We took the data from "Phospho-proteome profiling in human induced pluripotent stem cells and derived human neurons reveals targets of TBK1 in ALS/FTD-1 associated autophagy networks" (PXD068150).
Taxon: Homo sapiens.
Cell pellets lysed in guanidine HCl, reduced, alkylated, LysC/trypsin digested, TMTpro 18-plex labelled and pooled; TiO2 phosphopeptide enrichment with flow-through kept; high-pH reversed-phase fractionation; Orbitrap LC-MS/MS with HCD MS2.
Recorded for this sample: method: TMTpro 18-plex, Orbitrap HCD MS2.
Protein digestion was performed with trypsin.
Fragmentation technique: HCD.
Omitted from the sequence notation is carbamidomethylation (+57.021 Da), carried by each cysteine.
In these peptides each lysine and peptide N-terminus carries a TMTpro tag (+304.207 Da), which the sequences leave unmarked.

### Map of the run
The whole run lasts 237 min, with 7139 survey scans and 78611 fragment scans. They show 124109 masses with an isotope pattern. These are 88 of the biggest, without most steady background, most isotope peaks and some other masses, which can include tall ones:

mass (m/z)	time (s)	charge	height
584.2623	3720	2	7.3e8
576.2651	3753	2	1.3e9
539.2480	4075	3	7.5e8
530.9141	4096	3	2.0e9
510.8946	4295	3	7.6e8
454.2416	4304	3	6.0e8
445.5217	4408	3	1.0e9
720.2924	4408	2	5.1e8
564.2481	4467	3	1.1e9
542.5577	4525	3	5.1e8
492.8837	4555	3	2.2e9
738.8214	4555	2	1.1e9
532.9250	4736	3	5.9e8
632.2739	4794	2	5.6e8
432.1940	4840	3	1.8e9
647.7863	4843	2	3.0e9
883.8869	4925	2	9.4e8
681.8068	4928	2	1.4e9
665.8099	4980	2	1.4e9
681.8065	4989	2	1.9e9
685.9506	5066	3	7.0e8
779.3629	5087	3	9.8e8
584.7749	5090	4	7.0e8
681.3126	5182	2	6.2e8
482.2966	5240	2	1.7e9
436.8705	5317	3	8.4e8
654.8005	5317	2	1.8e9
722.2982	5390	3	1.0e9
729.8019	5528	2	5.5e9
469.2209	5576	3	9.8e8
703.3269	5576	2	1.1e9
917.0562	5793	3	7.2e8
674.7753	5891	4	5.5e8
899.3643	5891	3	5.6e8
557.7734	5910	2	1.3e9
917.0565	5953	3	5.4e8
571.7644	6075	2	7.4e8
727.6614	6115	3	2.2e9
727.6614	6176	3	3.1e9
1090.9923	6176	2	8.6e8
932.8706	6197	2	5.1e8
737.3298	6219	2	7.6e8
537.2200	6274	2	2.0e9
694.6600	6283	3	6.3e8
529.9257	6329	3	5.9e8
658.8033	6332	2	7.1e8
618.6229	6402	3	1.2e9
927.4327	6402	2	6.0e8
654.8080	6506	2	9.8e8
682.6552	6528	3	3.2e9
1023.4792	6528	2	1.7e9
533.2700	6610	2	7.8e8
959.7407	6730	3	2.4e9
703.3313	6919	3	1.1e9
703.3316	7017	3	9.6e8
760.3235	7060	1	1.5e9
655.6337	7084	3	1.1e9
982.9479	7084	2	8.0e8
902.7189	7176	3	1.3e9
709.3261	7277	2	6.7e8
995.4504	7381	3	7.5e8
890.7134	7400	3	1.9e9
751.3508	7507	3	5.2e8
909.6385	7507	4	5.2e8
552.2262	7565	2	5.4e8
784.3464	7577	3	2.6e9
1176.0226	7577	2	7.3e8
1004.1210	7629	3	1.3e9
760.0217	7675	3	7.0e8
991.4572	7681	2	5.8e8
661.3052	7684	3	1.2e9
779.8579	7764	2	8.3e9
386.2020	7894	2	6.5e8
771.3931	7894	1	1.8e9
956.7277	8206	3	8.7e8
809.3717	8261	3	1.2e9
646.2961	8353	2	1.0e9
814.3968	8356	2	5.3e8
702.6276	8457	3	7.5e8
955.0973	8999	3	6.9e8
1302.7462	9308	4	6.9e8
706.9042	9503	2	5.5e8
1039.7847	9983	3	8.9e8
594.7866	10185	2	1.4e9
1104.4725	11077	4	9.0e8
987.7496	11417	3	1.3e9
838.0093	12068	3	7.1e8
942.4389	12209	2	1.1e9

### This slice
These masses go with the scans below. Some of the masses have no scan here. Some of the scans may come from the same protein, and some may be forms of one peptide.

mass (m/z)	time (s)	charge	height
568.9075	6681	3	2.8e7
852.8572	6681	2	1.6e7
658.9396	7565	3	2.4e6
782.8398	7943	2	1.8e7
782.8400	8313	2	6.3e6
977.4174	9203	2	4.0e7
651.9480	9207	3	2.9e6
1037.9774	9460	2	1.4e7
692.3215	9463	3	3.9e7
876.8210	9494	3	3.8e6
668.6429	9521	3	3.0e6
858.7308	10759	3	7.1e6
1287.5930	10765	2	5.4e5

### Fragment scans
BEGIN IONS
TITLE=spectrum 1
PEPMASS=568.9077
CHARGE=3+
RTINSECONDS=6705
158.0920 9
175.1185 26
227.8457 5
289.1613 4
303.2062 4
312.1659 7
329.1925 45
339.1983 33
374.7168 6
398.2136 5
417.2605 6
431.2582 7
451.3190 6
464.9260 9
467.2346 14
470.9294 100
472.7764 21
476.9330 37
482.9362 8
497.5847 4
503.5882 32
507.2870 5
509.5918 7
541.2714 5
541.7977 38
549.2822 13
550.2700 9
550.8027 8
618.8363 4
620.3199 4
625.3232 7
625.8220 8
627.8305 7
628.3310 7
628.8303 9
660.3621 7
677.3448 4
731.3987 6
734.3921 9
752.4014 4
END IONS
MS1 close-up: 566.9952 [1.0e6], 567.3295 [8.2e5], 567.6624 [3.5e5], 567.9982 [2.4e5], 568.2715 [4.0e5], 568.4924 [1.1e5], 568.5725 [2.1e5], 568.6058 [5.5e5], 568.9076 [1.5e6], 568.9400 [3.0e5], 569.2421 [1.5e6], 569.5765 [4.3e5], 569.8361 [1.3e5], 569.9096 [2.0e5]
Matched peaks: y1+ +R at 175.1185; y3+ +PG at 329.1925; b3++ +RTD at 339.1983; b4++ +A at 374.7168; b5++ +L at 431.2582; y1-NH3+ at 158.0920; y3-NH3+ at 312.1659; y4-H3PO4+ at 398.2136; b3-NH3+ at 660.3621; b4-NH3+ at 731.3987; b6-H3PO4++ at 472.7764
Rank 1: RTDALT[+79.9663]S[+79.9663]S[+79.9663]PGR
Confidence: firm
From: DNA replication licensing factor MCM2 (MCM2, P49736)

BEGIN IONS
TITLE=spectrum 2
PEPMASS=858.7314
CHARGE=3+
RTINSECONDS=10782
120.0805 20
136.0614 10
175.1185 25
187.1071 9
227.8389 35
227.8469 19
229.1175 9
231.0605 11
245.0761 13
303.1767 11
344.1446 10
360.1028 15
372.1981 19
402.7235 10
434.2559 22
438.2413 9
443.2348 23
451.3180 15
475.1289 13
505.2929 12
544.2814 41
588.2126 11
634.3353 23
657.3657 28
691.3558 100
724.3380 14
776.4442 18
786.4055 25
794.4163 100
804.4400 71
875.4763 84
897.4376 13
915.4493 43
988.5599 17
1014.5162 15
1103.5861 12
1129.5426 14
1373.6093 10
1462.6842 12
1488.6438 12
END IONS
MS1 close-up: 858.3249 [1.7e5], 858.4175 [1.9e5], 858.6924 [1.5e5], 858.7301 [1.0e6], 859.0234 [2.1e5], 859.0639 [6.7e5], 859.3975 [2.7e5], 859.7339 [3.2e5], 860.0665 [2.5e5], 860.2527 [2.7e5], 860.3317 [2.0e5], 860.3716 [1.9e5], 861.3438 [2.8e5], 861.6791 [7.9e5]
Matched peaks: y1+ +R at 175.1185; y2+ +Q at 303.1767; b1+ +E at 434.2559; b2+ +A at 505.2929; b3+ +E at 634.3353; b4+ +G at 691.3558; b5+ +L at 804.4400; b6+ +A at 875.4763; b7+ +L at 988.5599; b8+ +D at 1103.5861; b11+ +DED at 1462.6842; y3-H3PO4+ at 372.1981; y4-H3PO4+ at 443.2348; y5-H3PO4+ at 544.2814; y6-H3PO4+ at 657.3657; y7-H3PO4+ at 786.4055; y8-H3PO4+ at 915.4493; y9-H3PO4+ at 1014.5162; y10-H3PO4+ at 1129.5426; y12-H3PO4+ at 1373.6093; y13-H3PO4+ at 1488.6438; a5+ at 776.4442; int. LD at 229.1175; int. DD at 231.0605; int. DE at 245.0761; int. LDD at 344.1446; int. DDE at 360.1028; int. DDED at 475.1289
Rank 1: EAEGLALDDEDVEELTAS[+79.9663]QR
Confidence: firm
From: DNA replication licensing factor MCM2 (MCM2, P49736)

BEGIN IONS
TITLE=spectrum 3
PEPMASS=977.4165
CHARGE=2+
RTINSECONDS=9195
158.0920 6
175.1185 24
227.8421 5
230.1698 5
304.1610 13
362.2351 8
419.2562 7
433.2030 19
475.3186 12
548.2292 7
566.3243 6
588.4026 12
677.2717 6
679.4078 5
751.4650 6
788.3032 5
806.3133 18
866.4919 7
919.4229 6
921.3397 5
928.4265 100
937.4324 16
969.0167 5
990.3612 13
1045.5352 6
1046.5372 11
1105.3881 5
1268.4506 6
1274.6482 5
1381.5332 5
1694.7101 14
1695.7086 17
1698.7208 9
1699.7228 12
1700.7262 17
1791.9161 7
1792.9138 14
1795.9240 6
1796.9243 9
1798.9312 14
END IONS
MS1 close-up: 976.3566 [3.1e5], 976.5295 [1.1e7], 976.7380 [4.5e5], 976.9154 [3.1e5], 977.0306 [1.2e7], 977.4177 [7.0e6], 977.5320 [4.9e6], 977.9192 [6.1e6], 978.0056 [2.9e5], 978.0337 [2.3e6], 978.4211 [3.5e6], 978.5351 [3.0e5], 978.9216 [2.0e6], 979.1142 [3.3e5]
Matched peaks: y1+ +R at 175.1185; y2+ +E at 304.1610; y3+ +E at 433.2030; y4+ +D at 548.2292; y5+ +E at 677.2717; y6+ +E at 806.3133; y7+ +D at 921.3397; b1+ +G at 362.2351; b2+ +L at 475.3186; b3+ +L at 588.4026; b4+ +Y at 751.4650; b5+ +D at 866.4919; y1-NH3+ at 158.0920; y6-H2O+ at 788.3032; y8-H3PO4+ at 990.3612; y9-H3PO4+ at 1105.3881; y10-H3PO4+ at 1268.4506; y11-H3PO4+ at 1381.5332; prec-H3PO4++ at 928.4265
Rank 1: GLLYDS[+79.9663]DEEDEER
Confidence: firm
From: DNA replication licensing factor MCM2 (MCM2, P49736)

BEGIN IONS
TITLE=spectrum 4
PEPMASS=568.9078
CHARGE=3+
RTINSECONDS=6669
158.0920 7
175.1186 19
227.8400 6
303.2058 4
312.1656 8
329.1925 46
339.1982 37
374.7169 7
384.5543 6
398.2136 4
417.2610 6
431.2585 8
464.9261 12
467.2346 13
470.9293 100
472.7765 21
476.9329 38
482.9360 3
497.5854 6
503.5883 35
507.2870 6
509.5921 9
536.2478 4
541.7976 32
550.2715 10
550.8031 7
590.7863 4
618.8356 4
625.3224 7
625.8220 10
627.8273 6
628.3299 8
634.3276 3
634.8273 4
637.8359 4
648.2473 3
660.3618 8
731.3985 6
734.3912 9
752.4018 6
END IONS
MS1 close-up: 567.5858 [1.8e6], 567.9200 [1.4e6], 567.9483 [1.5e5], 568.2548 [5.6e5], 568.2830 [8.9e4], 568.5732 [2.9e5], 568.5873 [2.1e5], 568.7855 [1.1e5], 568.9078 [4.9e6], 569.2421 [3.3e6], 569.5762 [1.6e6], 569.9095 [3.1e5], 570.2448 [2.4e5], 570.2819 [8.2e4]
Same precursor as scan 1. The peaks in common include that scan's b3++, b4++, b5++, y1+ and y3+.
Matched peaks: y1+ +R at 175.1186; y3+ +PG at 329.1925; b3++ +RTD at 339.1982; b4++ +A at 374.7169; b5++ +L at 431.2585; y1-NH3+ at 158.0920; y3-NH3+ at 312.1656; y4-H3PO4+ at 398.2136; b3-NH3+ at 660.3618; b4-NH3+ at 731.3985; b6-H3PO4++ at 472.7765; prec-H3PO4+++ at 536.2478
Rank 1: RTDALT[+79.9663]S[+79.9663]S[+79.9663]PGR
Confidence: firm
From: DNA replication licensing factor MCM2 (MCM2, P49736)

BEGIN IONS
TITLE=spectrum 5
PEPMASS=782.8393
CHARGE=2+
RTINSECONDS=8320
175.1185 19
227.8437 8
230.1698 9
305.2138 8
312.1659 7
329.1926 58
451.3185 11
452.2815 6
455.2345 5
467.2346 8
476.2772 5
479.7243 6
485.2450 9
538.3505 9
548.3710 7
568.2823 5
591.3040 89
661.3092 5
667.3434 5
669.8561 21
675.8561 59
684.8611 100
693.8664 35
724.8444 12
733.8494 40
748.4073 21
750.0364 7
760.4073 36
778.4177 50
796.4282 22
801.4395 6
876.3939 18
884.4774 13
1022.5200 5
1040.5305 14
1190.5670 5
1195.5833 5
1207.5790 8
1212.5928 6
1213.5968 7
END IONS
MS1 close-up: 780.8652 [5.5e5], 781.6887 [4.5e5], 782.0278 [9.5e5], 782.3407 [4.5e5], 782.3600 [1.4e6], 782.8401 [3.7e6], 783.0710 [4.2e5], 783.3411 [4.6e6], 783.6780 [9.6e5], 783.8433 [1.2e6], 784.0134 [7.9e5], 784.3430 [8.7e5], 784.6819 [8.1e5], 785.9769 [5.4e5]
Matched peaks: y1+ +R at 175.1185; y3+ +PG at 329.1926; b2+ +GN at 476.2772; b3+ +D at 591.3040; b5+ +PL at 801.4395; y3-NH3+ at 312.1659; y5-H3PO4+ at 485.2450; y8-H3PO4+ at 876.3939; b6-H3PO4+ at 884.4774; prec-H3PO4++ at 733.8494; cleaved tag at 305.2138
Rank 1: GNDPLT[+79.9663]SS[+79.9663]PGR
Confidence: good
Other contenders: GNDPLT[+79.9663]S[+79.9663]SPGR - speculative
From: DNA replication licensing factor MCM2 (MCM2, P49736)

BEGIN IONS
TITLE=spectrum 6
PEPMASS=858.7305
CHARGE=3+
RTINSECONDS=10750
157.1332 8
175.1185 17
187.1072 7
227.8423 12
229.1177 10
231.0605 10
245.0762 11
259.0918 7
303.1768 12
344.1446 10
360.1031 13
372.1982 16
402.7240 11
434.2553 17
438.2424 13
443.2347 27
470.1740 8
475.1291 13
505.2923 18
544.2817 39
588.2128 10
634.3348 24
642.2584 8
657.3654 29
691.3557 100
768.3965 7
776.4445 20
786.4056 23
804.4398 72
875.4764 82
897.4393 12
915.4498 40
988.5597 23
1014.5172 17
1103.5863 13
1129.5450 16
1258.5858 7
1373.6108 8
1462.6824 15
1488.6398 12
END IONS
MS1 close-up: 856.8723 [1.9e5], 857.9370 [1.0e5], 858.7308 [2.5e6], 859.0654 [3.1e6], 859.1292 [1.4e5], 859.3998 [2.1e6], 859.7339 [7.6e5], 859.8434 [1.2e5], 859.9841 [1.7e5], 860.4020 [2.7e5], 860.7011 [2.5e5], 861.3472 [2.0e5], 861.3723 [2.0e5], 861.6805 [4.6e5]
The same precursor as scan 2. Recurring here: that scan's b4+, b5+, b6+, b7+, b8+, b11+, y1+ and y2+.
Matched peaks: y1+ +R at 175.1185; y2+ +Q at 303.1768; y3+ +S[+79.9663] at 470.1740; y5+ +TA at 642.2584; b1+ +E at 434.2553; b2+ +A at 505.2923; b3+ +E at 634.3348; b4+ +G at 691.3557; b5+ +L at 804.4398; b6+ +A at 875.4764; b7+ +L at 988.5597; b8+ +D at 1103.5863; b11+ +DED at 1462.6824; y3-H3PO4+ at 372.1982; y4-H3PO4+ at 443.2347; y5-H3PO4+ at 544.2817; y6-H3PO4+ at 657.3654; y7-H3PO4+ at 786.4056; y8-H3PO4+ at 915.4498; y9-H3PO4+ at 1014.5172; y10-H3PO4+ at 1129.5450; y11-H3PO4+ at 1258.5858; y12-H3PO4+ at 1373.6108; y13-H3PO4+ at 1488.6398; a5+ at 776.4445; int. LD at 229.1177; int. DD at 231.0605; int. DE at 245.0762; int. EE at 259.0918; int. LDD at 344.1446; int. DDE at 360.1031; int. DDED at 475.1291
Rank 1: EAEGLALDDEDVEELTAS[+79.9663]QR
Confidence: firm
From: DNA replication licensing factor MCM2 (MCM2, P49736)

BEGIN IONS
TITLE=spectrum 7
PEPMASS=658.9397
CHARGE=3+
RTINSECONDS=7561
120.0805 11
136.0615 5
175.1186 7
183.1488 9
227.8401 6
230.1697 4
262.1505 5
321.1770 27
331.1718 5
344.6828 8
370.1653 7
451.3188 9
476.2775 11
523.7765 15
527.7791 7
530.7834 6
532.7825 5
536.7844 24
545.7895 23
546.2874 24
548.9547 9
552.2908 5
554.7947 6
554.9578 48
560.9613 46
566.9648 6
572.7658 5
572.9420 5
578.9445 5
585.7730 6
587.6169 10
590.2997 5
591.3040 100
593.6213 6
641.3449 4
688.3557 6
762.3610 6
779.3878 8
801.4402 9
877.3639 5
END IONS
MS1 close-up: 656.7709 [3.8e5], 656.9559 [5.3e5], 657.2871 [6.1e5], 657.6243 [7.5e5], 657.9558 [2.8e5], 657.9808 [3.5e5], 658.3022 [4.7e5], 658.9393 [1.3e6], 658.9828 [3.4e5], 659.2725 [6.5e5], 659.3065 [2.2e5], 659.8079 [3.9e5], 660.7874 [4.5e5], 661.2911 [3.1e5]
Compared with scan 5, the neutral mass is about 410.13 Da heavier. The peaks in common include scan 5's b2+, b3+, b5+ and y1+.
Matched peaks: y1+ +R at 175.1186; y2+ +S at 262.1505; y6++ at 370.1653; b2+ +GN at 476.2775; b3+ +D at 591.3040; b4+ +P at 688.3557; b5+ +L at 801.4402; y3-H3PO4+ at 331.1718; y6-H3PO4+ at 641.3449; y6-H3PO4++ at 321.1770
Rank 1: GNDPLTS[+79.9663]S[+79.9663]PGRS[+79.9663]SR
Confidence: tentative
Other contenders: GNDPLT[+79.9663]SS[+79.9663]PGRS[+79.9663]SR - speculative; GNDPLTS[+79.9663]S[+79.9663]PGRSS[+79.9663]R - speculative
From: DNA replication licensing factor MCM2 (MCM2, P49736)

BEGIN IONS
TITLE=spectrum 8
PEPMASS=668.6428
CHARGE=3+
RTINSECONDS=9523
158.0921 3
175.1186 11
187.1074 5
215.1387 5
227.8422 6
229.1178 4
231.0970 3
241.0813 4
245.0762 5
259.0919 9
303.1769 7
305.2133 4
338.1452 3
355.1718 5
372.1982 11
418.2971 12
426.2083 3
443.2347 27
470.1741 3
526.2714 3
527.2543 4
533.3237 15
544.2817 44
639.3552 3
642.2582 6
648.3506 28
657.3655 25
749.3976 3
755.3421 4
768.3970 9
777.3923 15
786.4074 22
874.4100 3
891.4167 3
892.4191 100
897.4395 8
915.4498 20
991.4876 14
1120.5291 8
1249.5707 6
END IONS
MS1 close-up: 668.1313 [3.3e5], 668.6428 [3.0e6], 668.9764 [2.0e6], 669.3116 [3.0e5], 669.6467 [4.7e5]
Relative to scan 6, the neutral mass is about 570.26 Da lighter. The peaks in common include that scan's y1+, y2+, y3+ and y5+. Moved by the same mass: scan 6's b7+ to 418.2971 (b1+ here), b8+ to 533.3237 (b2+ here), b11+ to 892.4191 (b5+ here).
Matched peaks: y1+ +R at 175.1186; y2+ +Q at 303.1769; y3+ +S[+79.9663] at 470.1741; y5+ +TA at 642.2582; y6+ +L at 755.3421; b1+ +L at 418.2971; b2+ +D at 533.3237; b3+ +D at 648.3506; b4+ +E at 777.3923; b5+ +D at 892.4191; b6+ +V at 991.4876; b7+ +E at 1120.5291; b8+ +E at 1249.5707; y1-NH3+ at 158.0921; y3-H3PO4+ at 372.1982; y4-H3PO4+ at 443.2347; y5-H3PO4+ at 544.2817; y6-H3PO4+ at 657.3655; y7-H3PO4+ at 786.4074; y8-H3PO4+ at 915.4498; b5-H2O+ at 874.4100; a4+ at 749.3976; int. LT at 215.1387; int. VE at 229.1178; int. EE-CO at 231.0970; int. EE-H2O at 241.0813; int. DE at 245.0762; int. EE at 259.0919; cleaved tag at 305.2133
Rank 1: LDDEDVEELTAS[+79.9663]QR
Confidence: firm
From: DNA replication licensing factor MCM2 (MCM2, P49736)

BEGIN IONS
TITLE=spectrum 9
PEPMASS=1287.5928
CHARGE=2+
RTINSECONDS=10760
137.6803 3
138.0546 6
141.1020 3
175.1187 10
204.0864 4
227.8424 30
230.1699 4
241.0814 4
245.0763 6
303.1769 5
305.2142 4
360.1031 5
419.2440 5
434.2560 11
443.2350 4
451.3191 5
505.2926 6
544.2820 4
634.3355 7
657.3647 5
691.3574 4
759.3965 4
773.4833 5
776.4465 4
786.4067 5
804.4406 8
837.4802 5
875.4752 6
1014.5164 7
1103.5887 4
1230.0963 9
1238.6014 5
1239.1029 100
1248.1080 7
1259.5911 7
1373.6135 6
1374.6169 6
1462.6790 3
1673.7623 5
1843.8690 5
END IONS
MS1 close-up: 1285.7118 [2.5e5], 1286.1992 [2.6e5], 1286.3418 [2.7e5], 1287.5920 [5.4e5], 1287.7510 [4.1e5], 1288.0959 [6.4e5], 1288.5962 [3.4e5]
Same neutral mass as scan 2, at another charge and at about the same time. Recurring here: scan 2's b3+, b4+, b5+, b6+, b8+, b11+, y1+ and y2+.
Matched peaks: y1+ +R at 175.1187; y2+ +Q at 303.1769; b1+ +E at 434.2560; b2+ +A at 505.2926; b3+ +E at 634.3355; b4+ +G at 691.3574; b5+ +L at 804.4406; b6+ +A at 875.4752; b8+ +LD at 1103.5887; b11+ +DED at 1462.6790; y4-H3PO4+ at 443.2350; y5-H3PO4+ at 544.2820; y6-H3PO4+ at 657.3647; y7-H3PO4+ at 786.4067; y9-H3PO4+ at 1014.5164; y12-H3PO4+ at 1373.6135; a5+ at 776.4465; prec-H3PO4++ at 1238.6014; int. DDE at 360.1031; cleaved tag at 305.2142; y12-H3PO4+ M+1 at 1374.6169
Rank 1: EAEGLALDDEDVEELTAS[+79.9663]QR
Confidence: good
Other contenders: EAEGLALDDEDVEELT[+79.9663]ASQR - speculative
From: DNA replication licensing factor MCM2 (MCM2, P49736)

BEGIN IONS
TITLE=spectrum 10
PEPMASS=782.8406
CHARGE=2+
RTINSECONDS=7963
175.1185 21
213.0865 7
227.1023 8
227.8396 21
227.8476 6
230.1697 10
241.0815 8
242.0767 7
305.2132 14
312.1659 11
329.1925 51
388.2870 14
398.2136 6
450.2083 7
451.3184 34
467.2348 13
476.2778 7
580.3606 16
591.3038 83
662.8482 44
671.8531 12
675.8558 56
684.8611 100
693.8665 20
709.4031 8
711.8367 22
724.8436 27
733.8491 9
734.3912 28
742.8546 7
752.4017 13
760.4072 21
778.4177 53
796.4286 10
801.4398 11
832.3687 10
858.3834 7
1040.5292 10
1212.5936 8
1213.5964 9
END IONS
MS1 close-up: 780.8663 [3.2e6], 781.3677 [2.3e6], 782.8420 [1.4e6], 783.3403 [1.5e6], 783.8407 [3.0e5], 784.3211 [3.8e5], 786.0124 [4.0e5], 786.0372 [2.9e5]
Same precursor as scan 5, but 6 min earlier. A modification may sit on another residue here, which would move the fragments between the two sites. Recurring here: that scan's b2+, b3+, b5+, y1+ and y3+.
Matched peaks: y1+ +R at 175.1185; y3+ +PG at 329.1925; b2+ +GN at 476.2778; b3+ +D at 591.3038; b5+ +PL at 801.4398; y3-NH3+ at 312.1659; y4-H3PO4+ at 398.2136; prec-H3PO4++ at 733.8491; cleaved tag at 305.2132
Rank 1: GNDPLTS[+79.9663]S[+79.9663]PGR
Confidence: fair
Other contenders: GNDPLT[+79.9663]SS[+79.9663]PGR - speculative
From: DNA replication licensing factor MCM2 (MCM2, P49736)

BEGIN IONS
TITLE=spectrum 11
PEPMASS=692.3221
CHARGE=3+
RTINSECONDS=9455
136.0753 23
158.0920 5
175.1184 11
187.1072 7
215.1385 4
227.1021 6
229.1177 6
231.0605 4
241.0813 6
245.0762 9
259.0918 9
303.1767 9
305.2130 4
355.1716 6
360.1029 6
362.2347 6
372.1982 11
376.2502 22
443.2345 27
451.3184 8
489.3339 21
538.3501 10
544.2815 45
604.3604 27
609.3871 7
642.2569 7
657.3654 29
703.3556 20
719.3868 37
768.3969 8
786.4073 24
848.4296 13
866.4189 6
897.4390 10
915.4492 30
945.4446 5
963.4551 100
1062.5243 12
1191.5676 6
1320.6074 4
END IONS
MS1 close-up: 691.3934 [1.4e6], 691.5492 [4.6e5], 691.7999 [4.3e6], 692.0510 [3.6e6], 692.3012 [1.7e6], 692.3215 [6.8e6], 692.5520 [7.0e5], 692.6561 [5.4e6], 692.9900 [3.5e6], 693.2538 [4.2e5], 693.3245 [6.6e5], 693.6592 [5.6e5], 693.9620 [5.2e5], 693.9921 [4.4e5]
Relative to scan 8, this peptide measures about 71.04 Da heavier. The peaks in common include scan 8's y1+, y2+ and y5+. Shifted by that mass: scan 8's b1+ to 489.3339 (b2+ here), b2+ to 604.3604 (b3+ here), b3+ to 719.3868 (b4+ here), b4+ to 848.4296 (b5+ here), b5+ to 963.4551 (b6+ here).
Matched peaks: y1+ +R at 175.1184; y2+ +Q at 303.1767; y5+ +TAS[+79.9663] at 642.2569; b1+ +A at 376.2502; b2+ +L at 489.3339; b3+ +D at 604.3604; b4+ +D at 719.3868; b5+ +E at 848.4296; b6+ +D at 963.4551; b7+ +V at 1062.5243; b8+ +E at 1191.5676; b9+ +E at 1320.6074; y1-NH3+ at 158.0920; y3-H3PO4+ at 372.1982; y4-H3PO4+ at 443.2345; y5-H3PO4+ at 544.2815; y6-H3PO4+ at 657.3654; y7-H3PO4+ at 786.4073; y8-H3PO4+ at 915.4492; b6-H2O+ at 945.4446; int. LT at 215.1385; int. LD at 229.1177; int. DD at 231.0605; int. EE-H2O at 241.0813; int. DE at 245.0762; int. EE at 259.0918; int. DDE at 360.1029; cleaved tag at 305.2130
Rank 1: ALDDEDVEELTAS[+79.9663]QR
Confidence: firm
From: DNA replication licensing factor MCM2 (MCM2, P49736)

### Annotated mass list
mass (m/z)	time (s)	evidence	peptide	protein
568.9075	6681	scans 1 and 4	RTDALT[+79.9663]S[+79.9663]S[+79.9663]PGR	MCM2
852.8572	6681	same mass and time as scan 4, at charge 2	RTDALT[+79.9663]S[+79.9663]S[+79.9663]PGR	MCM2
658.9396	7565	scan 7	GNDPLTS[+79.9663]S[+79.9663]PGRS[+79.9663]SR (site uncertain)	MCM2
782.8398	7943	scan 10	GNDPLTS[+79.9663]S[+79.9663]PGR (site uncertain)	MCM2
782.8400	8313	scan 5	GNDPLT[+79.9663]SS[+79.9663]PGR (site uncertain)	MCM2
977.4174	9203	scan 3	GLLYDS[+79.9663]DEEDEER	MCM2
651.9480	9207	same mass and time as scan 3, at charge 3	GLLYDS[+79.9663]DEEDEER	MCM2
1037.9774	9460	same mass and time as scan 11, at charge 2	ALDDEDVEELTAS[+79.9663]QR	MCM2
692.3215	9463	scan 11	ALDDEDVEELTAS[+79.9663]QR	MCM2
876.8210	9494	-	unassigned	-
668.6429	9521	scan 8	LDDEDVEELTAS[+79.9663]QR	MCM2
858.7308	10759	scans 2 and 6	EAEGLALDDEDVEELTAS[+79.9663]QR	MCM2
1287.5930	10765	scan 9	EAEGLALDDEDVEELTAS[+79.9663]QR (site uncertain)	MCM2

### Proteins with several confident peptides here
- Scans 1, 2, 3, 4, 5, 6, 7, 8, 9, 10 and 11: 7 peptides of DNA replication licensing factor MCM2 (MCM2, P49736). These scans cover residues 20-44, 91-110 and 134-146 of its 904 residues.